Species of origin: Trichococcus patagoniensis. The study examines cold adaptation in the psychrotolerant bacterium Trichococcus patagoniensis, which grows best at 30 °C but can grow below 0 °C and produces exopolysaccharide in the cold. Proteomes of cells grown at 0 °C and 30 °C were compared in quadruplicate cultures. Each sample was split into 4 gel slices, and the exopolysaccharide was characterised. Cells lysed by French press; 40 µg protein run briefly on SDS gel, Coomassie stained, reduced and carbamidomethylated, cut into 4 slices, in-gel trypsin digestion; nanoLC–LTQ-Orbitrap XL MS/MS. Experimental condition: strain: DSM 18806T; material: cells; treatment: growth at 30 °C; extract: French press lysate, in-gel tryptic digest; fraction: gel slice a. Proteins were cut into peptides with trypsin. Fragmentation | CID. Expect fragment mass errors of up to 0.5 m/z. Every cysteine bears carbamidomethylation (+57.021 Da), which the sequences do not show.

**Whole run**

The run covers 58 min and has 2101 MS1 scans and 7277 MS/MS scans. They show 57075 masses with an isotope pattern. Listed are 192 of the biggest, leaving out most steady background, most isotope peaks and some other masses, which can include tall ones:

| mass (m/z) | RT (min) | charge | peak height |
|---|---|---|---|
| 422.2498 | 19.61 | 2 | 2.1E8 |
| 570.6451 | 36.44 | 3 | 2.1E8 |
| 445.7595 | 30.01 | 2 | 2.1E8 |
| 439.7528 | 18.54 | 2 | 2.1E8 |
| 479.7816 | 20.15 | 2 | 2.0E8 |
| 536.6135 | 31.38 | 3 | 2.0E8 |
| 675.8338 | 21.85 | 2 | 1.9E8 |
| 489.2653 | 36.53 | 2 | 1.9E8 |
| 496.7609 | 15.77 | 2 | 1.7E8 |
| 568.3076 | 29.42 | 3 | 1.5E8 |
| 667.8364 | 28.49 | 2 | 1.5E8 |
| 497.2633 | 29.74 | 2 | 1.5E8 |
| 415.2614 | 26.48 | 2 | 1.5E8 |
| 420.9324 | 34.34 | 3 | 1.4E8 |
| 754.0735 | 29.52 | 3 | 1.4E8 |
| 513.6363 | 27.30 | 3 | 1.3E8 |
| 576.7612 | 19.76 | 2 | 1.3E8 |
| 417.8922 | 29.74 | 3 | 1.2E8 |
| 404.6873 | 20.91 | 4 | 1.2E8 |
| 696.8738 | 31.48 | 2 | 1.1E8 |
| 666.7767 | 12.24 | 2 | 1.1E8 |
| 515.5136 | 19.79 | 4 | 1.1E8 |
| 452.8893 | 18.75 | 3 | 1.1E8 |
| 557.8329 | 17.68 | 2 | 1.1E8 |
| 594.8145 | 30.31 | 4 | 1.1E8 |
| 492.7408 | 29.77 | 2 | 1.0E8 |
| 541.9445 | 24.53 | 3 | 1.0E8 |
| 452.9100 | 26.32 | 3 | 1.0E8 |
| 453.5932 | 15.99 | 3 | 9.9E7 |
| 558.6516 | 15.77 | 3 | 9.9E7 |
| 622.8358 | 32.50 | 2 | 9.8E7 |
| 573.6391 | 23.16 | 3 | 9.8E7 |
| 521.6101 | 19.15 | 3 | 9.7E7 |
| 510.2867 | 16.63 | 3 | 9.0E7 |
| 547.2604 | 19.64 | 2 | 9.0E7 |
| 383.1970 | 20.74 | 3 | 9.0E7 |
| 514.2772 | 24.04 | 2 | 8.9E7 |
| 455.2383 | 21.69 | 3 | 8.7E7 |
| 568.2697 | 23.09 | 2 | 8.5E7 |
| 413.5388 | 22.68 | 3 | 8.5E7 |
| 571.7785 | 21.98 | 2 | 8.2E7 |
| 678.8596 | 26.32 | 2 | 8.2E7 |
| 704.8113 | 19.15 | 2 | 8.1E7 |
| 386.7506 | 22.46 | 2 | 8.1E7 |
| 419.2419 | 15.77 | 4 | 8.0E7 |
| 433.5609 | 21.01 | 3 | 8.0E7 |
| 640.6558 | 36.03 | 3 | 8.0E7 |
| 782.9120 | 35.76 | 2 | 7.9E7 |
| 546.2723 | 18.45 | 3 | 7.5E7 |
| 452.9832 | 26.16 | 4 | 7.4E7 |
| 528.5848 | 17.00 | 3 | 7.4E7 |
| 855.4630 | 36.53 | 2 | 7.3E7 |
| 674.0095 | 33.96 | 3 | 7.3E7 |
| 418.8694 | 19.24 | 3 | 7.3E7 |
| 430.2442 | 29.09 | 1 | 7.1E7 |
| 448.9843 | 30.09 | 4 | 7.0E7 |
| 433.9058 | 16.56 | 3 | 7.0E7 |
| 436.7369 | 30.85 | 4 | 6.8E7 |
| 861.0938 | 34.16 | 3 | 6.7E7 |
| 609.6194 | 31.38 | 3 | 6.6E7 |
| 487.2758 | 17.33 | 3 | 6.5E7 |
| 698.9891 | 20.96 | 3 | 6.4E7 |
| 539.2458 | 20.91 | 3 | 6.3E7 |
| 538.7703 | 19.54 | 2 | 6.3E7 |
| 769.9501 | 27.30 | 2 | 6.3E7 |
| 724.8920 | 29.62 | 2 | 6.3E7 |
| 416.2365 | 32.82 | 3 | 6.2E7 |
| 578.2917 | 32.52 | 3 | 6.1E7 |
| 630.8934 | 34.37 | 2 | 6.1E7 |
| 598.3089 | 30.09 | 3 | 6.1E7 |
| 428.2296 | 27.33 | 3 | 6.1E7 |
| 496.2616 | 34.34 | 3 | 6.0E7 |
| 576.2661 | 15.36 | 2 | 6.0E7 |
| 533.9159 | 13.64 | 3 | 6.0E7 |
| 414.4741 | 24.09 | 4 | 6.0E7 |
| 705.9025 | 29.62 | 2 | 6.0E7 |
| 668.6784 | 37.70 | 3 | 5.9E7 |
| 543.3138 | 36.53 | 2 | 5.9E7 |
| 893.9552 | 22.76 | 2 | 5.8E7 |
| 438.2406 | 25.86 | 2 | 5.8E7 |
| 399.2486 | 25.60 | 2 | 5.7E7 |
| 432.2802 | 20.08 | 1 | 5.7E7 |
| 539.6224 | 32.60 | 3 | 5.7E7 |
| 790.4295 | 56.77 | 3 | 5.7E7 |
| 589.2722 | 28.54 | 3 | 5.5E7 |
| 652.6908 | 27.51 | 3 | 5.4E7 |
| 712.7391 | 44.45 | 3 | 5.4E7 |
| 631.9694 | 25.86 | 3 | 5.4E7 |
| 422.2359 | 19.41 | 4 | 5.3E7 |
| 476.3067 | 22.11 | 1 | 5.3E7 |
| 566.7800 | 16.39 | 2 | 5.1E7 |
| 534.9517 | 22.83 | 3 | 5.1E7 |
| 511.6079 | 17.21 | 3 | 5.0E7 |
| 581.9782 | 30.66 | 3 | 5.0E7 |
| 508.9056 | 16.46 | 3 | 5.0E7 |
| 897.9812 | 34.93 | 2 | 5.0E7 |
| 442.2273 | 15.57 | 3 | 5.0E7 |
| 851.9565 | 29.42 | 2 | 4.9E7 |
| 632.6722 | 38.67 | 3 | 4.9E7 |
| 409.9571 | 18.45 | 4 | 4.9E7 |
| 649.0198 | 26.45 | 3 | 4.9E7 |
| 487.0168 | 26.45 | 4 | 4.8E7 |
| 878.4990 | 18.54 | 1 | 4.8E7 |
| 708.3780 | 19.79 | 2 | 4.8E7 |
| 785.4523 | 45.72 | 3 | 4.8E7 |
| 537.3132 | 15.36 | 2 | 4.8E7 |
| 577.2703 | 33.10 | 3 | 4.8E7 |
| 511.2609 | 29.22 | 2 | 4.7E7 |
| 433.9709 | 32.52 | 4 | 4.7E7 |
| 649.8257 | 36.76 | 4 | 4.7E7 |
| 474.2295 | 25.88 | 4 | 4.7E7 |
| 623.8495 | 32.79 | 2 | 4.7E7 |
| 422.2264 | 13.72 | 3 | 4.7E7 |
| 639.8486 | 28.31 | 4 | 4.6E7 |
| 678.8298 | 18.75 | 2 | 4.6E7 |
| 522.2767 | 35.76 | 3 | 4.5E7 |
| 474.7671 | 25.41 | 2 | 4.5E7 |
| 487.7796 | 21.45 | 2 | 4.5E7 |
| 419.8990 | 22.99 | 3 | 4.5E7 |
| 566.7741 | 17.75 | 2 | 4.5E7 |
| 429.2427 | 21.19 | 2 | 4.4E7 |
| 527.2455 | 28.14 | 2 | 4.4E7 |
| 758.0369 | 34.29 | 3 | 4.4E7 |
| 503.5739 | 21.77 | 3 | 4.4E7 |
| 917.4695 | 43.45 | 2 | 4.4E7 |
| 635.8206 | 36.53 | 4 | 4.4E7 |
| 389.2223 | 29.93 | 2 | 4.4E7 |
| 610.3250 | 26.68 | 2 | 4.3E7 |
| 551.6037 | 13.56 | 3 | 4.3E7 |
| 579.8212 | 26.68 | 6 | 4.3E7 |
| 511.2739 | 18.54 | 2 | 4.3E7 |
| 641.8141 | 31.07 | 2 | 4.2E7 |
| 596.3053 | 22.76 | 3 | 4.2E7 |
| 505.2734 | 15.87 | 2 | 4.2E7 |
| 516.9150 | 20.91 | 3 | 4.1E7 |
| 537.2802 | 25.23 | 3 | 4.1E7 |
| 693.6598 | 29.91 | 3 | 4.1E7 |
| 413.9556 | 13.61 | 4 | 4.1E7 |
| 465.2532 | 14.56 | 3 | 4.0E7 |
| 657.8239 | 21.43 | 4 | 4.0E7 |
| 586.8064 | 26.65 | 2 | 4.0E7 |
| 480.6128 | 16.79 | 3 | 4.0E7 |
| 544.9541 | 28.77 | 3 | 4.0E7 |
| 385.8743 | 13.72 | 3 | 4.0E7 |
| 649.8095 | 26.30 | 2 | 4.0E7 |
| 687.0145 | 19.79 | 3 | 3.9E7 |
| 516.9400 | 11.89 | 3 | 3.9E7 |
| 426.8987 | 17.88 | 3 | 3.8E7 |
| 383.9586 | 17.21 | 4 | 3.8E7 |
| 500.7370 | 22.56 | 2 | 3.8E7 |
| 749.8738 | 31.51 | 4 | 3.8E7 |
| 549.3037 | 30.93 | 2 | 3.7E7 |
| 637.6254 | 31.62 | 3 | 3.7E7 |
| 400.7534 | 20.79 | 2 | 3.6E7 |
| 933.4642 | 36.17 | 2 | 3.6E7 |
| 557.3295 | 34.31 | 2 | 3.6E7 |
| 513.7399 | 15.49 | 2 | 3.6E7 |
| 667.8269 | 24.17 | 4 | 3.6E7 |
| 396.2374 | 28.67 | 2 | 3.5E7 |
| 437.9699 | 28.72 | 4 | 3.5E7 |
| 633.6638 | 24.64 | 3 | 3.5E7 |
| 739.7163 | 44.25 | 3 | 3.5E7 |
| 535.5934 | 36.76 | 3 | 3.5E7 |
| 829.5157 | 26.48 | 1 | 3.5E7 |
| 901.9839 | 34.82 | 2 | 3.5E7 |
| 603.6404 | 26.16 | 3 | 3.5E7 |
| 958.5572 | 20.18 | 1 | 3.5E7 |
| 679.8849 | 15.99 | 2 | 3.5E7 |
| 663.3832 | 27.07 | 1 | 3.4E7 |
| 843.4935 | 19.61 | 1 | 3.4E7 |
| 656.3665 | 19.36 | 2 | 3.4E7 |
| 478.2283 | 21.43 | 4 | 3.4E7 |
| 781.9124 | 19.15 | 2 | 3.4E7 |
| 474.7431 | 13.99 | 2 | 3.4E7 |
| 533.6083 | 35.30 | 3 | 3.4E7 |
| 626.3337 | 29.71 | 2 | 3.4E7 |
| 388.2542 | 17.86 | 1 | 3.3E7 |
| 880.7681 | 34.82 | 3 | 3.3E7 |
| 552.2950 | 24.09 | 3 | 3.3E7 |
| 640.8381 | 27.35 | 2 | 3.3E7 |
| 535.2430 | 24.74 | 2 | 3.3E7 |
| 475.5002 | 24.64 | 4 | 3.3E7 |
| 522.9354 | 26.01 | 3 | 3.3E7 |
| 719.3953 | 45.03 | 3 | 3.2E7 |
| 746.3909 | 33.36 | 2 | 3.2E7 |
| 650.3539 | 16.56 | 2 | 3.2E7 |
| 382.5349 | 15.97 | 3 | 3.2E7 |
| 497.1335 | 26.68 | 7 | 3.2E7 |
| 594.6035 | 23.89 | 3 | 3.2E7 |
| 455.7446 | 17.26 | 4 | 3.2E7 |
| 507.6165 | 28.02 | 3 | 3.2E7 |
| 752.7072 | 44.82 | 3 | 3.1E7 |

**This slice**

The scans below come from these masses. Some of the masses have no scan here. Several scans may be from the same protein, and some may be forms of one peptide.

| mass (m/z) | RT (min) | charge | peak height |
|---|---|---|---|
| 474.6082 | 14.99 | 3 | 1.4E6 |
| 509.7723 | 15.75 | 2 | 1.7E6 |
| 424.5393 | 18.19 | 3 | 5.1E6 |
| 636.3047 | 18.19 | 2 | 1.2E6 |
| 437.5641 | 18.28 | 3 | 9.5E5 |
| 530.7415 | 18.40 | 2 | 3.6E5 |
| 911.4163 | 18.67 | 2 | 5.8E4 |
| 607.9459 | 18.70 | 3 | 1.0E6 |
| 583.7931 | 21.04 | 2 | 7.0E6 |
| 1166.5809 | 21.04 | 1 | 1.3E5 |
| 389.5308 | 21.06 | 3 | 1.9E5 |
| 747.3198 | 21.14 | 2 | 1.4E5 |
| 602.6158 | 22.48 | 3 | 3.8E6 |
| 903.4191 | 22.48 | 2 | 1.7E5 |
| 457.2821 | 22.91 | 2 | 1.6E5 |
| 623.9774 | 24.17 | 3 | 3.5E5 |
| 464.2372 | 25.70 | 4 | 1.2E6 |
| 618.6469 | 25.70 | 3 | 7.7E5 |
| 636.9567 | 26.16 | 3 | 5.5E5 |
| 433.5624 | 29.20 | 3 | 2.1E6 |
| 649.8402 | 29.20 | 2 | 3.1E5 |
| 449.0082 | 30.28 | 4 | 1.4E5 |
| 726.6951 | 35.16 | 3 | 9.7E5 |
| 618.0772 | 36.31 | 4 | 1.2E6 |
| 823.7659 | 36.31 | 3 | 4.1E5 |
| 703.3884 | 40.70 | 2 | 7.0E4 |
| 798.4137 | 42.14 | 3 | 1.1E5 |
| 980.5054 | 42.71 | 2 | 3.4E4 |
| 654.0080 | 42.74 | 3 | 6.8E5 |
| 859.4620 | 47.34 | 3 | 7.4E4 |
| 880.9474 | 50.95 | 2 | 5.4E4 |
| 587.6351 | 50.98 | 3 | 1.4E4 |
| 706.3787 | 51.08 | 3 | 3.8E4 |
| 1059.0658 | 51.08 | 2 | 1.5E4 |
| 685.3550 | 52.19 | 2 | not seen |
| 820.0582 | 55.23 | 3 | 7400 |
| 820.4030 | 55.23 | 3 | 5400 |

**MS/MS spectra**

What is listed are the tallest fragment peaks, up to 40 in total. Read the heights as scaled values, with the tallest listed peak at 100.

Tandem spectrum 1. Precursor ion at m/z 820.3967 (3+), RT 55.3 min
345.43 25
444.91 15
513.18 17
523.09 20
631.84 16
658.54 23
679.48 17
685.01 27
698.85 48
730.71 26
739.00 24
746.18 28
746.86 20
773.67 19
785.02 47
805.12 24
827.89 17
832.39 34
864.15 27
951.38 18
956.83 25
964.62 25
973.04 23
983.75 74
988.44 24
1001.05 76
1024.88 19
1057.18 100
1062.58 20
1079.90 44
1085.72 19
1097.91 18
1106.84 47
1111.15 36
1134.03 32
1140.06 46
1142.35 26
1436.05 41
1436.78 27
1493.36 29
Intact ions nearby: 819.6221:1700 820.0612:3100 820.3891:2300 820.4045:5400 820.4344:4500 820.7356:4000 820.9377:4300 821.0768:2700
Proposed peptides: {"ELSHEMETSFLEYAM(+15.99)SVIVAR selected as M+1": 0.40}
Protein: DNA gyrase subunit A (gyrA, A0A2T5IIJ2), if the peptide is right
Fragment annotation: 345.43 y3 | 513.18 y9 2+ | 523.09 b9 2+ | 951.38 b16 2+ | 1001.05 b17 2+ | 1057.18 b18 2+ | 1097.91 b19-H2O 2+ | 1106.84 b19 2+ | 1142.35 b20 2+

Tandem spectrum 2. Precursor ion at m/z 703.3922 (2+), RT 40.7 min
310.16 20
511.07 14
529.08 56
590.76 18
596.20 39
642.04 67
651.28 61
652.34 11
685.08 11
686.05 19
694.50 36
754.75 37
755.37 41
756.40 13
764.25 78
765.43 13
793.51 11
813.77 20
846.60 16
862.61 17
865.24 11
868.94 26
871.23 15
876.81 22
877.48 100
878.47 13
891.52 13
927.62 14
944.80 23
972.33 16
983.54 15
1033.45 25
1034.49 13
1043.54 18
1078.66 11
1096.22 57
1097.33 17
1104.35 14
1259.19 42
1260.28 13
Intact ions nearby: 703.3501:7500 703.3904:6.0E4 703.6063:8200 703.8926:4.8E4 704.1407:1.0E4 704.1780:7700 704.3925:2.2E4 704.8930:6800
Proposed peptides: {"DVSAGVILNNLYK": 0.99}
Protein: DNA gyrase subunit A (gyrA, A0A2T5IIJ2)
Fragment annotation: 310.16 y2 | 511.07 b6-H2O | 529.08 b6 | 596.20 y11 2+ | 642.04 b7 | 651.28 y5 | 652.34 y5 iso1 | 694.50 p-H2O 2+ | 755.37 b8 | 756.40 b8 iso1 | 764.25 y6 | 765.43 y6 iso1 | 877.48 y7 | 878.47 y7 iso1 | 983.54 b10 | 1033.45 y9 | 1034.49 y9 iso1 | 1096.22 b11 | 1097.33 b11 iso1 | 1104.35 y10

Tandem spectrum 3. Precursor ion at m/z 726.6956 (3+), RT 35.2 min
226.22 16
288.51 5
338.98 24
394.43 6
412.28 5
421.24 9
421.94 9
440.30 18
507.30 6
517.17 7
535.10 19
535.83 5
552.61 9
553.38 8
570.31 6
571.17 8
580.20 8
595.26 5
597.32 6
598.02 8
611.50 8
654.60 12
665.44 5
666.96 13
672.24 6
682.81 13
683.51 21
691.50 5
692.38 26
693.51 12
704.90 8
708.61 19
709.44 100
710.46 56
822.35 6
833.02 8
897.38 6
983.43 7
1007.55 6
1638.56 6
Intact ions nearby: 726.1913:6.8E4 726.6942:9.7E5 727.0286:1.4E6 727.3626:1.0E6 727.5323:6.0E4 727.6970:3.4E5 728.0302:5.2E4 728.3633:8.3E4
Proposed peptides: unassigned

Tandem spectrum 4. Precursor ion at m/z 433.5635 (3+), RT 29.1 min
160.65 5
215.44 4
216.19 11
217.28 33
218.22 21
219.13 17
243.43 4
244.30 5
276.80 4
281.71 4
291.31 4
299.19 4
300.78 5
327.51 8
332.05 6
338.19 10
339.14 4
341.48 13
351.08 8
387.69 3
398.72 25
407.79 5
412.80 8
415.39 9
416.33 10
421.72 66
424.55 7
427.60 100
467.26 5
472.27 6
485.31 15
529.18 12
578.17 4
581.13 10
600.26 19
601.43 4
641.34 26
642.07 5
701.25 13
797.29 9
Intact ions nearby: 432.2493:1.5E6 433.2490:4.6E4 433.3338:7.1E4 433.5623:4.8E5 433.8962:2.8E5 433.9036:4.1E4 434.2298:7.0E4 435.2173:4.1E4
Proposed peptides: {"QIDKLTDFYR": 0.99}
Protein: DNA polymerase I (polA, A0A2T5IQV1)
Fragment annotation: 300.78 y4 2+ | 338.19 y2 | 351.08 y5 2+ | 398.72 b7-H2O 2+ or y6-H2O 2+ | 427.60 p-H2O 3+ | 485.31 b4 or y3 | 529.18 y8 2+ | 600.26 y4 | 601.43 y4 iso1 | 701.25 y5

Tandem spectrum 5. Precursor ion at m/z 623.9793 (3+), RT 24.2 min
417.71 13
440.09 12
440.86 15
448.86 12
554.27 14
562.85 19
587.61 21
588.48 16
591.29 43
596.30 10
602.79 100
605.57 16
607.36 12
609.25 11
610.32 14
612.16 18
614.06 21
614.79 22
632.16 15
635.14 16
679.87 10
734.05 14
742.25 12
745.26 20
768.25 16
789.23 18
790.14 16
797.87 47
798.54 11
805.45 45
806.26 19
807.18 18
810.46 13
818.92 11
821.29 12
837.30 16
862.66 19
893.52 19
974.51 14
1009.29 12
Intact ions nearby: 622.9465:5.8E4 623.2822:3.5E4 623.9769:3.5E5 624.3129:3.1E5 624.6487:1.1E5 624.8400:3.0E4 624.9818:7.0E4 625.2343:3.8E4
Proposed peptides: {"M(+15.99)KENLINDKANAFMSK": 0.99}
Protein: DNA polymerase I (polA, A0A2T5IQV1)
Fragment annotation: 448.86 y8 2+ | 632.16 b5 | 679.87 b12 2+ | 745.26 b6 | 768.25 y7 | 797.87 y14 2+ | 818.92 b14 2+ | 862.66 b15 2+ | 974.51 b8

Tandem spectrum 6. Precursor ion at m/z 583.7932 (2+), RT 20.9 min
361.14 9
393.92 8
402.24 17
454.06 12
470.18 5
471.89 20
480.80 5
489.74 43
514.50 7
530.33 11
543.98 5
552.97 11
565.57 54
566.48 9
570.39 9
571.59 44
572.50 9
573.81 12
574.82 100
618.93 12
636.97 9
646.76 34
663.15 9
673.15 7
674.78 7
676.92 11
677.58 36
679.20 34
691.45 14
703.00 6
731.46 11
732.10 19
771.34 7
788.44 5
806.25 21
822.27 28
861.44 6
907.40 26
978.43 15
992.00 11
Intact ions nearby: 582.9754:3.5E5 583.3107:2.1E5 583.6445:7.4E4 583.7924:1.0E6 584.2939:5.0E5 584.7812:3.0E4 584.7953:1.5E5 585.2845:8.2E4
Proposed peptides: {"TSATEFQNIR": 0.99}
Protein: DNA gyrase subunit A (gyrA, A0A2T5IIJ2)
Fragment annotation: 361.14 b4 | 402.24 y3 | 480.80 y8-H2O 2+ | 489.74 y8 2+ | 530.33 y4 | 574.82 p-H2O 2+ | 677.58 y5 | 788.44 y6-H2O | 806.25 y6 | 861.44 b8-H2O | 907.40 y7 | 978.43 y8

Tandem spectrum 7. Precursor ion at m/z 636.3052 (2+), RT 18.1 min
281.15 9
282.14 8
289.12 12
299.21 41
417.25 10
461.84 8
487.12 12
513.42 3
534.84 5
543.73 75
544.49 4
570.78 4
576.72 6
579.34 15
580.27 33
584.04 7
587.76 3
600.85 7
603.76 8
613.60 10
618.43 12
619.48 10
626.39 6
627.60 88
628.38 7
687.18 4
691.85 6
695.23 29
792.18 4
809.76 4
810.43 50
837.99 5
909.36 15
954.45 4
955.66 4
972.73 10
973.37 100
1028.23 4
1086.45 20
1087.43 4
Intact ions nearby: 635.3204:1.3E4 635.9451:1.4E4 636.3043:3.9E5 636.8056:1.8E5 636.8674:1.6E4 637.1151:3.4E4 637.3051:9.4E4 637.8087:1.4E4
Proposed peptides: {"NALYDDYKGGR": 0.99}
Protein: DNA polymerase I (polA, A0A2T5IQV1)
Fragment annotation: 281.15 b3-H2O | 289.12 y3 | 299.21 b3 | 417.25 y4 | 487.12 y8 2+ | 534.84 y9-H2O 2+ | 543.73 y9 2+ | 579.34 y10 2+ | 580.27 y5 | 627.60 p-H2O 2+ | 695.23 y6 | 810.43 y7 | 973.37 y8 | 1086.45 y9 | 1087.43 y9 iso1

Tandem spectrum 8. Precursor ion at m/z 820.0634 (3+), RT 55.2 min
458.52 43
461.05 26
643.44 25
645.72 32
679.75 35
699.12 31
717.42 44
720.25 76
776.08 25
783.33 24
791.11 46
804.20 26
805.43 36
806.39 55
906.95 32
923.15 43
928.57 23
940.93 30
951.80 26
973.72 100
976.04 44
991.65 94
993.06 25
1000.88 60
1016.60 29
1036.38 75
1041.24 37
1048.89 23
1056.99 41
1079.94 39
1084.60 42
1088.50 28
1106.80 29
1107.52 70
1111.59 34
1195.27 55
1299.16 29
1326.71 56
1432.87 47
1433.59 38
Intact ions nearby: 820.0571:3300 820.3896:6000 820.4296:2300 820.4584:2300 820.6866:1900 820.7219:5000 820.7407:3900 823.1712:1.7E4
Proposed peptides: {"ELSHEMETSFLEYAM(+15.99)SVIVAR": 0.35}
Protein: DNA gyrase subunit A (gyrA, A0A2T5IIJ2), if the peptide is right
Fragment annotation: 458.52 y4 | 717.42 b12 2+ | 951.80 b16 2+ | 1000.88 b17 2+ | 1048.89 b18-H2O 2+ or b18-NH3 2+ | 1106.80 b19 2+ | 1433.59 b12

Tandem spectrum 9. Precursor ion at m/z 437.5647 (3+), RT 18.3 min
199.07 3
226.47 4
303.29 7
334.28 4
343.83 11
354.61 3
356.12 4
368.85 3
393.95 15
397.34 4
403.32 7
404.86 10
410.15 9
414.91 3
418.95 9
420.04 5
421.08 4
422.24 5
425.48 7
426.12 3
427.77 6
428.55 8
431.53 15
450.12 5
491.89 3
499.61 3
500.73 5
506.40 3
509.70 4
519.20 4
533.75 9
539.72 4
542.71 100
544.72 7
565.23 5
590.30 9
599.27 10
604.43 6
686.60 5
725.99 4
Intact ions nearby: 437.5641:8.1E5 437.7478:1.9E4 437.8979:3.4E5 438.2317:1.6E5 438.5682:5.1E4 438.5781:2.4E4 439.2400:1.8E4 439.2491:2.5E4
Proposed peptides: {"LLTM(+15.99)KEEFAGR": 0.99}
Protein: DNA polymerase I (polA, A0A2T5IQV1)
Fragment annotation: 303.29 y3 | 410.15 y7-H2O 2+ or y7-NH3 2+ | 418.95 y7 2+ | 450.12 y4 | 533.75 y9-H2O 2+ | 542.71 y9 2+ | 590.30 y10-H2O 2+ | 599.27 y10 2+

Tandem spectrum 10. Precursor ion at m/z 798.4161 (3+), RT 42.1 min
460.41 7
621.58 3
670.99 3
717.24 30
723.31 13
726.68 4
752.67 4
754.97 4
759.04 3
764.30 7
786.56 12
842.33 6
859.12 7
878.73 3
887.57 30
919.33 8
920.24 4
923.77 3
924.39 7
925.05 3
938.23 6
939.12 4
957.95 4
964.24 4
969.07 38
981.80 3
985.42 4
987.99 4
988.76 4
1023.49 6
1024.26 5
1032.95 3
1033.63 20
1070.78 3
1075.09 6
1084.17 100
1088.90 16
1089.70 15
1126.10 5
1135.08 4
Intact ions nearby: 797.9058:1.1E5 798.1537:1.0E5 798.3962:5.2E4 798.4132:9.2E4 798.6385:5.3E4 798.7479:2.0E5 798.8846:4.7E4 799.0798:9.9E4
Proposed peptides: {"LLTEYGSIENLYEHVDELKK": 0.90}
Protein: DNA polymerase I (polA, A0A2T5IQV1)
Fragment annotation: 717.24 y18-H2O 3+ | 723.31 y18 3+ | 759.04 y12 2+ | 764.30 b7 | 859.12 y14 2+ | 887.57 y15 2+ | 969.07 y16 2+ | 1033.63 y17 2+ | 1084.17 y18 2+

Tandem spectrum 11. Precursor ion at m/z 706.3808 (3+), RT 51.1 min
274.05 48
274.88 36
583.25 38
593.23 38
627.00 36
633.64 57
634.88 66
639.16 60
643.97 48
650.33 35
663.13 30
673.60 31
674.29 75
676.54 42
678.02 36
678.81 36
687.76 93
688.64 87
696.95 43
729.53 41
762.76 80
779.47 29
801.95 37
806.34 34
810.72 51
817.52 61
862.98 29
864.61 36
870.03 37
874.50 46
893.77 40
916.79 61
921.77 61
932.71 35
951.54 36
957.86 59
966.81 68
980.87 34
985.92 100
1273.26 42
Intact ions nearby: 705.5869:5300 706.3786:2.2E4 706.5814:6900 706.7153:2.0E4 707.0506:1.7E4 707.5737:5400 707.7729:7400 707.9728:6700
Proposed peptides: {"AIQALFAQLNTELESNVQK": 0.90}
Protein: DNA polymerase I (polA, A0A2T5IQV1)
Fragment annotation: 810.72 y14 2+ | 817.52 y7 | 966.81 y17 2+ | 985.92 b18 2+

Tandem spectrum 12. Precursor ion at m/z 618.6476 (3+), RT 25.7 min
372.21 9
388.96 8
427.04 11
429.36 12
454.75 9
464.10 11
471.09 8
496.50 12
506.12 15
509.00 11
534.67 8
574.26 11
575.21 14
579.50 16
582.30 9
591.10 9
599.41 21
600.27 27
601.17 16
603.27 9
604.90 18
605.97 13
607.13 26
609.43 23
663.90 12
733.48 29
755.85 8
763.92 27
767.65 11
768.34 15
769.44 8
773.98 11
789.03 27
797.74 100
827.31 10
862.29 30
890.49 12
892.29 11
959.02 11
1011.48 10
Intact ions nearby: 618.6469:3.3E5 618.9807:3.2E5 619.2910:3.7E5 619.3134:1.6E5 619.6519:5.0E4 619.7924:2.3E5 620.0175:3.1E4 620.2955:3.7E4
Proposed peptides: {"MKENLINDKANAFMSK": 0.90}
Protein: DNA polymerase I (polA, A0A2T5IQV1)
Fragment annotation: 372.21 b3-NH3 | 506.12 y9 2+ | 534.67 b9-H2O 2+ | 575.21 y15 3+ | 579.50 b10 2+ | 733.48 y13 2+ | 768.34 y7 | 769.44 y7 iso1 | 797.74 y14 2+ | 862.29 y15 2+ | 1011.48 y9

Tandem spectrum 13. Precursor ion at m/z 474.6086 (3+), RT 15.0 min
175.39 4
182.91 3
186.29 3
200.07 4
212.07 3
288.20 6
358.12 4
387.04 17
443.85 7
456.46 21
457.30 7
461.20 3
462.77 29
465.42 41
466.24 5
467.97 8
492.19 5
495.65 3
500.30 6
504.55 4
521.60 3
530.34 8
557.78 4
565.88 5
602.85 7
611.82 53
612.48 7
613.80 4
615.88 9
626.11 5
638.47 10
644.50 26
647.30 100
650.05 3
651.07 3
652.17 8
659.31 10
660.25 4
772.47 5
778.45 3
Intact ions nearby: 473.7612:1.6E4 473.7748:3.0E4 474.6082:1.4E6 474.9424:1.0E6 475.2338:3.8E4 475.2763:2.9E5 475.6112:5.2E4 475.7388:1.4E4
Proposed peptides: {"KAYETGKGSIIVR": 0.99}
Protein: DNA gyrase subunit A (gyrA, A0A2T5IIJ2)
Fragment annotation: 200.07 b2 | 387.04 y7 2+ or y3 | 465.42 y9 2+ | 492.19 b4 | 500.30 y4 | 530.34 y10 2+ | 611.82 y11 2+ | 638.47 y12-H2O 2+ | 644.50 y6 | 647.30 y12 2+ | 772.47 y7 | 778.45 b7

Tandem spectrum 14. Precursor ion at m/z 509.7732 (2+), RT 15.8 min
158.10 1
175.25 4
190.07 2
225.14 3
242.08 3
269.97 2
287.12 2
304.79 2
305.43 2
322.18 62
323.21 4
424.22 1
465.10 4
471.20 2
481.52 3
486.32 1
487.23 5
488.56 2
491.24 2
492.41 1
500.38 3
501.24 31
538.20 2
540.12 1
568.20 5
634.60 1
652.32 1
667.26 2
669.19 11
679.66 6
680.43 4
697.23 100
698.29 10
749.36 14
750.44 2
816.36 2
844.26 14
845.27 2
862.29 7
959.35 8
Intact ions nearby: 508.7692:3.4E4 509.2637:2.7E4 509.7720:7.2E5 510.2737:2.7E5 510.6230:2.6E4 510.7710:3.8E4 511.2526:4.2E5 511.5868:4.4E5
Proposed peptides: {"RLPNSEFR": 0.99}
Protein: DNA gyrase subunit A (gyrA, A0A2T5IIJ2)
Fragment annotation: 175.25 y1 | 242.08 a2 | 269.97 b2 | 322.18 y2 | 568.20 b5 | 669.19 a6 | 697.23 b6 | 698.29 b6 iso1 | 749.36 y6 | 750.44 y6 iso1 | 816.36 a7 | 844.26 b7 | 862.29 y7

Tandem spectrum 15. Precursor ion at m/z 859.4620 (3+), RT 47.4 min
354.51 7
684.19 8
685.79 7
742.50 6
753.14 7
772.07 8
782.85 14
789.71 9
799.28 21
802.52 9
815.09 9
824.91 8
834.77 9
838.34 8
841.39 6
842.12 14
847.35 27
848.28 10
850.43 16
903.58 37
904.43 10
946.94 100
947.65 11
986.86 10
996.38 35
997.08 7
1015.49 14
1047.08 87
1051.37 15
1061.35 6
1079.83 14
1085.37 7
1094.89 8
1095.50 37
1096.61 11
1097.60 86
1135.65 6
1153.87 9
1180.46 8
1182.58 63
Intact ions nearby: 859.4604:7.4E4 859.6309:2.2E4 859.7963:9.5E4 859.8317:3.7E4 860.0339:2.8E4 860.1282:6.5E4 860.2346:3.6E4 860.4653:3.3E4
Proposed peptides: {"LVGLTTVSGDEDIMIITDKGVMIR": 0.90}
Protein: DNA gyrase subunit A (gyrA, A0A2T5IIJ2)
Fragment annotation: 684.19 b7 | 753.14 y13 2+ | 903.58 y16 2+ | 946.94 y17 2+ | 996.38 y18 2+ | 1015.49 y9-NH3 | 1047.08 y19 2+ | 1079.83 b21 2+ | 1097.60 y20 2+ | 1153.87 y21 2+ | 1182.58 y22 2+

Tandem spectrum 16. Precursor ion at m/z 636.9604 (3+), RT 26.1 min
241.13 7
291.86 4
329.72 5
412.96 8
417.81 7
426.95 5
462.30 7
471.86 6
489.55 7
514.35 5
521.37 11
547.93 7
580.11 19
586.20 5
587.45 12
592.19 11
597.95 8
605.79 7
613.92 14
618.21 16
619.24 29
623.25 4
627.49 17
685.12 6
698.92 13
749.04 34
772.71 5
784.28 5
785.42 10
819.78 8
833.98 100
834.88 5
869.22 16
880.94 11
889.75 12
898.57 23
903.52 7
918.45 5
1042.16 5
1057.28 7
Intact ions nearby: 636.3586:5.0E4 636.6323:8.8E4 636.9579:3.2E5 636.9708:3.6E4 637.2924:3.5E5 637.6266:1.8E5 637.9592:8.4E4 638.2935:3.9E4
Proposed peptides: {"IEGITDLADESDRDGM(+15.99)R": 0.90}
Protein: DNA gyrase subunit A (gyrA, A0A2T5IIJ2)
Fragment annotation: 514.35 b5 | 749.04 y13 2+ | 785.42 b15-H2O 2+ or a8 | 833.98 y15 2+ | 889.75 y16-H2O 2+ or y16-NH3 2+ | 898.57 y16 2+

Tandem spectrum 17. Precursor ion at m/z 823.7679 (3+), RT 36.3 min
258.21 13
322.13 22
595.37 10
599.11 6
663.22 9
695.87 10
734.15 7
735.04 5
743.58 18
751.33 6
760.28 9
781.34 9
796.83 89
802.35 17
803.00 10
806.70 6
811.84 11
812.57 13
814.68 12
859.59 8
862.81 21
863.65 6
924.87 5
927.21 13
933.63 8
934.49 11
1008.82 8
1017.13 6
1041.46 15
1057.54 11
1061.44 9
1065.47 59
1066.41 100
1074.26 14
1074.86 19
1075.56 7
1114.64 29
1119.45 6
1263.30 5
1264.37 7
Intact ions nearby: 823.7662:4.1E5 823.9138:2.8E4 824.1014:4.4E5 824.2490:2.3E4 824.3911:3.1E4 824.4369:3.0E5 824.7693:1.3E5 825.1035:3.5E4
Proposed peptides: {"QIFIDKYGLSDKQAQAILDM(+15.99)R": 0.99}
Protein: DNA gyrase subunit A (gyrA, A0A2T5IIJ2)
Fragment annotation: 322.13 y2 | 595.37 y10 2+ | 663.22 y5 | 695.87 b12-H2O 2+ | 734.15 y6 | 743.58 y19 3+ | 781.34 y14 2+ or y20 3+ | 859.59 b15-H2O 2+ | 862.81 y15 2+ | 927.21 y16 2+ | 933.63 y8 | 1017.13 b18 2+ | 1041.46 y18 2+ | 1061.44 y9 | 1065.47 b19-H2O 2+ | 1074.86 b19 2+ | 1114.64 y19 2+

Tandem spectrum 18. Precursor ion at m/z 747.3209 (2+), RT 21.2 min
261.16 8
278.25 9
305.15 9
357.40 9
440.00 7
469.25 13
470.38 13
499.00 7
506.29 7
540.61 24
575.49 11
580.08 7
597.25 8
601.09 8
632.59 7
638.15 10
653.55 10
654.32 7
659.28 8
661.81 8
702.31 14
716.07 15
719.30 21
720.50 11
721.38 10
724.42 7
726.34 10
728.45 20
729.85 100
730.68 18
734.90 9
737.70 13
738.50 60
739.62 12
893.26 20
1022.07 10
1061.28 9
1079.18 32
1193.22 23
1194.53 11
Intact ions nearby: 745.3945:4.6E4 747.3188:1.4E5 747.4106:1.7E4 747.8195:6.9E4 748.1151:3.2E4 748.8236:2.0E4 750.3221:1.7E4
Proposed peptides: {"WNNGEMTEEEVR": 0.99}
Protein: Dihydroxy-acid dehydratase (ilvD, A0A2T5IEG6)
Fragment annotation: 597.25 y10 2+ | 601.09 b5 | 738.50 p-H2O 2+ | 893.26 y7 | 1022.07 y8 | 1061.28 y9-H2O | 1079.18 y9 | 1193.22 y10

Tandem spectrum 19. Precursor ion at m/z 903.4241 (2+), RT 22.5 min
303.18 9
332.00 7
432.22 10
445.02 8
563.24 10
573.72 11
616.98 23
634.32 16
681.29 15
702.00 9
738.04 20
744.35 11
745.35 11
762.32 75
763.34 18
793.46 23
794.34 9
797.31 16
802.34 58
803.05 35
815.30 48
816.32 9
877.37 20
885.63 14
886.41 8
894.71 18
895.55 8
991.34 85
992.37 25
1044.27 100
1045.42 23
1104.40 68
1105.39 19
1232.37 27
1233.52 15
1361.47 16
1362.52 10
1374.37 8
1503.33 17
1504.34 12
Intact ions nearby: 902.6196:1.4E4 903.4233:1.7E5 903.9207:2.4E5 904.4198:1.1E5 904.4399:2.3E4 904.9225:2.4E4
Proposed peptides: {"SDEIEKINDQAMEQR": 0.99}
Protein: DNA gyrase subunit A (gyrA, A0A2T5IIJ2)
Fragment annotation: 303.18 y2 | 332.00 b3 | 432.22 y3 | 445.02 b4 | 563.24 y4 | 634.32 y5 | 681.29 y11 2+ | 702.00 b6 | 738.04 y12 2+ | 745.35 y6-NH3 | 762.32 y6 | 763.34 y6 iso1 | 793.46 y13-H2O 2+ | 797.31 b7-H2O | 802.34 y13 2+ | 815.30 b7 | 816.32 b7 iso1 | 877.37 y7 | 991.34 y8 | 992.37 y8 iso1 | 1044.27 b9 | 1045.42 b9 iso1 | 1104.40 y9 | 1105.39 y9 iso1 | 1232.37 y10 | 1233.52 y10 iso1 | 1361.47 y11 | 1362.52 y11 iso1 | 1374.37 b12 | 1503.33 b13 | 1504.34 b13 iso1

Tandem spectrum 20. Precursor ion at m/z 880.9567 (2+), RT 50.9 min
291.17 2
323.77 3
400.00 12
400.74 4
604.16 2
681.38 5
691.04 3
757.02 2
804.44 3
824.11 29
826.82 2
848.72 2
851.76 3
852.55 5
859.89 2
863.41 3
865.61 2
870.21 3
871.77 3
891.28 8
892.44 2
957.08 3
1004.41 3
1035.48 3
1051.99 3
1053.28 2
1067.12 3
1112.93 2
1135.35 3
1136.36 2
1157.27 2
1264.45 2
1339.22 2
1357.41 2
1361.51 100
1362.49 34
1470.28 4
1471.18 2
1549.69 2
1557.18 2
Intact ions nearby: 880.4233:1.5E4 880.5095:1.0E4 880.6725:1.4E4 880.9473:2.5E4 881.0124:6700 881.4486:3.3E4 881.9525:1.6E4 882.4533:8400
Proposed peptides: {"GGPGMPEMLSLSSIISGK": 0.99}
Protein: Dihydroxy-acid dehydratase (ilvD, A0A2T5IEG6)
Fragment annotation: 400.00 b5 | 604.16 y6 | 681.38 y13 2+ | 691.04 y7 | 757.02 b8 | 804.44 y8 | 824.11 y16 2+ | 852.55 y17 2+ | 870.21 b9 | 871.77 p-H2O 2+ | 891.28 y9 | 892.44 y9 iso1 | 957.08 b10 | 1004.41 y10 | 1135.35 y11 | 1136.36 y11 iso1 | 1157.27 b12 | 1264.45 y12 | 1357.41 b14 | 1361.51 y13 | 1362.49 y13 iso1 | 1470.28 b15 | 1471.18 b15 iso1

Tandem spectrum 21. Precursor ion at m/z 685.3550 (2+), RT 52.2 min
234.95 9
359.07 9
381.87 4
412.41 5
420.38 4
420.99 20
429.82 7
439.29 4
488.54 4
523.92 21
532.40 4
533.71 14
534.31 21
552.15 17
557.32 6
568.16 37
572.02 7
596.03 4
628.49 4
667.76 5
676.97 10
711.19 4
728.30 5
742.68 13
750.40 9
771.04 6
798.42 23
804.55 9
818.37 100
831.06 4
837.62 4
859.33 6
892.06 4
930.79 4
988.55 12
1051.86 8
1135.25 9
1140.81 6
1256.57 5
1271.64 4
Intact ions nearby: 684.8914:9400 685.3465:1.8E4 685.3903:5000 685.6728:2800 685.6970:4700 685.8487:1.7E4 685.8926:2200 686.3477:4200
Proposed peptides: {"SFFGLPNLDGFR": 0.90}
Protein: DNA polymerase I (polA, A0A2T5IQV1)
Fragment annotation: 234.95 b2 | 381.87 b3 | 420.99 b4-H2O | 439.29 b4 | 534.31 b5-H2O | 552.15 b5 | 568.16 y10 2+ | 818.37 y7 | 859.33 b8-NH3 | 988.55 y9 | 1135.25 y10

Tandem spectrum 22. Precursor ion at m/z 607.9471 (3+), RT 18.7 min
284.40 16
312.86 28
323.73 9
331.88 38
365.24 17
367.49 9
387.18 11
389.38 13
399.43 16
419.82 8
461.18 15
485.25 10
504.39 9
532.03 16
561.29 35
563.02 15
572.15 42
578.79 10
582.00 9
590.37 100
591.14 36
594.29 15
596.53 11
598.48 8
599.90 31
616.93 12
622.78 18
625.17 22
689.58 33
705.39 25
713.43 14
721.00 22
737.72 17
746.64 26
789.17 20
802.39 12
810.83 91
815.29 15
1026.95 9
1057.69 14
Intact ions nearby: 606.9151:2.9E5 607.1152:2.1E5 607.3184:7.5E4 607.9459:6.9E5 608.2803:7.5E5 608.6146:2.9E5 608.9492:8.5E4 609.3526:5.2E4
Against scan 19, the neutral mass is about 15.99 Da heavier. The peaks in common include that scan's b3. Moved by the same mass, divided by the ion's charge: that scan's y11 2+ to 689.58, y13 2+ to 810.83.
Proposed peptides: {"SDEIEKINDQAM(+15.99)EQR": 0.90}
Protein: DNA gyrase subunit A (gyrA, A0A2T5IIJ2)
Fragment annotation: 331.88 b3 | 399.43 b7-H2O 2+ | 504.39 y8 2+ | 622.78 b11 2+ | 625.17 y10 2+ | 689.58 y11 2+ | 810.83 y13 2+ | 815.29 b7 or b14-H2O 2+

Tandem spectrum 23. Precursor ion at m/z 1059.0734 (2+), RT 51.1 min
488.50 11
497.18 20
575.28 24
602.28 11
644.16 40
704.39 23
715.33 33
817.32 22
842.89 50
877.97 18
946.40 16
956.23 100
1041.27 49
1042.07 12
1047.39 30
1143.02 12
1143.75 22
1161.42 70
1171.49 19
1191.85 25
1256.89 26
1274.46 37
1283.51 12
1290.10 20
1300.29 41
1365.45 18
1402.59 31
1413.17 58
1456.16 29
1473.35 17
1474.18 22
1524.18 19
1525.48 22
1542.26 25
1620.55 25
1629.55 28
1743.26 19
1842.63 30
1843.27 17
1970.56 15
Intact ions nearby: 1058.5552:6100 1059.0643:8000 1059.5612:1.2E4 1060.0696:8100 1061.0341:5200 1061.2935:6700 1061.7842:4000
Proposed peptides: {"AIQALFAQLNTELESNVQK": 0.99}
Protein: DNA polymerase I (polA, A0A2T5IQV1)
Fragment annotation: 497.18 b5 | 575.28 y5 | 644.16 b6 | 704.39 y6 | 715.33 b7 | 817.32 y7 | 946.40 y8 | 956.23 b9 | 1047.39 y9 | 1161.42 y10 | 1171.49 b11 | 1274.46 y11 | 1283.51 b12-NH3 | 1300.29 b12 | 1402.59 y12 | 1473.35 y13 | 1525.48 b14-NH3 | 1620.55 y14 | 1629.55 b15 | 1842.63 b17

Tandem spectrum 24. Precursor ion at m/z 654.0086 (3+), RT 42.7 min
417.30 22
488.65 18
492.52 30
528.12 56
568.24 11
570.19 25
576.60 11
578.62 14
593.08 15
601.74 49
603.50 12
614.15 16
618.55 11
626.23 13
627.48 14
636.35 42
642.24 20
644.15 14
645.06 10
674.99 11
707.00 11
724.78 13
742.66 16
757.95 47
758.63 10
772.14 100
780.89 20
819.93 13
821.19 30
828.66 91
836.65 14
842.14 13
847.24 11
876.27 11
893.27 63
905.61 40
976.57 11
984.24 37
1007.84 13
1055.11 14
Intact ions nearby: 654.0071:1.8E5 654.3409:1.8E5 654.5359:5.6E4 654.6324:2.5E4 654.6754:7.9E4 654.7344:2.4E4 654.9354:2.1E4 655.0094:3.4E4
Proposed peptides: {"NGLHTNALYAFNNILER": 0.99}
Protein: DNA polymerase I (polA, A0A2T5IQV1)
Fragment annotation: 488.65 y8 2+ | 492.52 b9 2+ | 528.12 b10 2+ | 570.19 y9 2+ | 601.74 b11 2+ | 644.15 y5 | 757.95 y6 | 772.14 b14 2+ | 819.93 b15-H2O 2+ | 821.19 b8 | 828.66 b15 2+ | 893.27 b16 2+ | 984.24 b9

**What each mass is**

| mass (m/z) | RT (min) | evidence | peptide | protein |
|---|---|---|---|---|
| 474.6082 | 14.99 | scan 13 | KAYETGKGSIIVR | gyrA |
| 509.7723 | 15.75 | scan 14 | RLPNSEFR | gyrA |
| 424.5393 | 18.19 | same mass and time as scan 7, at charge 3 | NALYDDYKGGR | polA |
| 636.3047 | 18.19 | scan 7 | NALYDDYKGGR | polA |
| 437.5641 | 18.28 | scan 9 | LLTM(+15.99)KEEFAGR | polA |
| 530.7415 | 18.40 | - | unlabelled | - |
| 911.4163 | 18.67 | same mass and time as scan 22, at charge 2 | SDEIEKINDQAM(+15.99)EQR | gyrA |
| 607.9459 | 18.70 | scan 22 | SDEIEKINDQAM(+15.99)EQR | gyrA |
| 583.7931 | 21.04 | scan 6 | TSATEFQNIR | gyrA |
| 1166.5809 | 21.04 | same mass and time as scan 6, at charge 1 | TSATEFQNIR | gyrA |
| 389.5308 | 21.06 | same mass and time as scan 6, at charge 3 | TSATEFQNIR | gyrA |
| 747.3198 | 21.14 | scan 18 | WNNGEMTEEEVR | ilvD |
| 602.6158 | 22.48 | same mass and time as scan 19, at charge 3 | SDEIEKINDQAMEQR | gyrA |
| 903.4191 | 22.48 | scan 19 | SDEIEKINDQAMEQR | gyrA |
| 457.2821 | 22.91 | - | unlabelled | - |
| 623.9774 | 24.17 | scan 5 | M(+15.99)KENLINDKANAFMSK | polA |
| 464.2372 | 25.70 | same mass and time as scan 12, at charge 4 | MKENLINDKANAFMSK | polA |
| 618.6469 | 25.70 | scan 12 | MKENLINDKANAFMSK | polA |
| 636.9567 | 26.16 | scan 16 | IEGITDLADESDRDGM(+15.99)R | gyrA |
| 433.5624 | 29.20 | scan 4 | QIDKLTDFYR | polA |
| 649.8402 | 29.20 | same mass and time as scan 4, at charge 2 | QIDKLTDFYR | polA |
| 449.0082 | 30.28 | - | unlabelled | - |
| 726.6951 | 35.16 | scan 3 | unlabelled | - |
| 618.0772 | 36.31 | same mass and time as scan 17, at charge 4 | QIFIDKYGLSDKQAQAILDM(+15.99)R | gyrA |
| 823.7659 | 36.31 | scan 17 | QIFIDKYGLSDKQAQAILDM(+15.99)R | gyrA |
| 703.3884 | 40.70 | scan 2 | DVSAGVILNNLYK | gyrA |
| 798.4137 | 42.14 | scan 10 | LLTEYGSIENLYEHVDELKK | polA |
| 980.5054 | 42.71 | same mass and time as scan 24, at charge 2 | NGLHTNALYAFNNILER | polA |
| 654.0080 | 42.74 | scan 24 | NGLHTNALYAFNNILER | polA |
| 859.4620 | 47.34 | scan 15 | LVGLTTVSGDEDIMIITDKGVMIR | gyrA |
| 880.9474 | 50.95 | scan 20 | GGPGMPEMLSLSSIISGK | ilvD |
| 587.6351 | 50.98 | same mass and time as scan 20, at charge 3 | GGPGMPEMLSLSSIISGK | ilvD |
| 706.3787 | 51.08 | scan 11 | AIQALFAQLNTELESNVQK | polA |
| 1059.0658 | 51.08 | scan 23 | AIQALFAQLNTELESNVQK | polA |
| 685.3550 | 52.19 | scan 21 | SFFGLPNLDGFR | polA |
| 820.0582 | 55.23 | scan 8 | ELSHEMETSFLEYAM(+15.99)SVIVAR (only a guess) | gyrA, if the peptide is right |
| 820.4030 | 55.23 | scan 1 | ELSHEMETSFLEYAM(+15.99)SVIVAR selected as M+1 (only a guess) | gyrA, if the peptide is right |

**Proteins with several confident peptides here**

- Scans 2, 6, 13, 14, 15, 16, 17, 19 and 22: 8 peptides of DNA gyrase subunit A (gyrA, A0A2T5IIJ2). These scans cover residues 2-16, 236-248, 290-306, 314-326, 412-432, 522-529, 630-639 and 755-778 of its 875 residues. Scans 1 and 8 may belong here too.
- Scans 4, 5, 7, 9, 10, 11, 12, 21, 23 and 24: 8 peptides of DNA polymerase I (polA, A0A2T5IQV1). These scans cover residues 20-31, 34-50, 73-83, 210-229, 232-247, 271-280, 459-477 and 506-516 of its 883 residues.
- Scans 18 and 20: 2 peptides of Dihydroxy-acid dehydratase (ilvD, A0A2T5IEG6). These scans cover residues 178-189 and 447-464 of its 570 residues.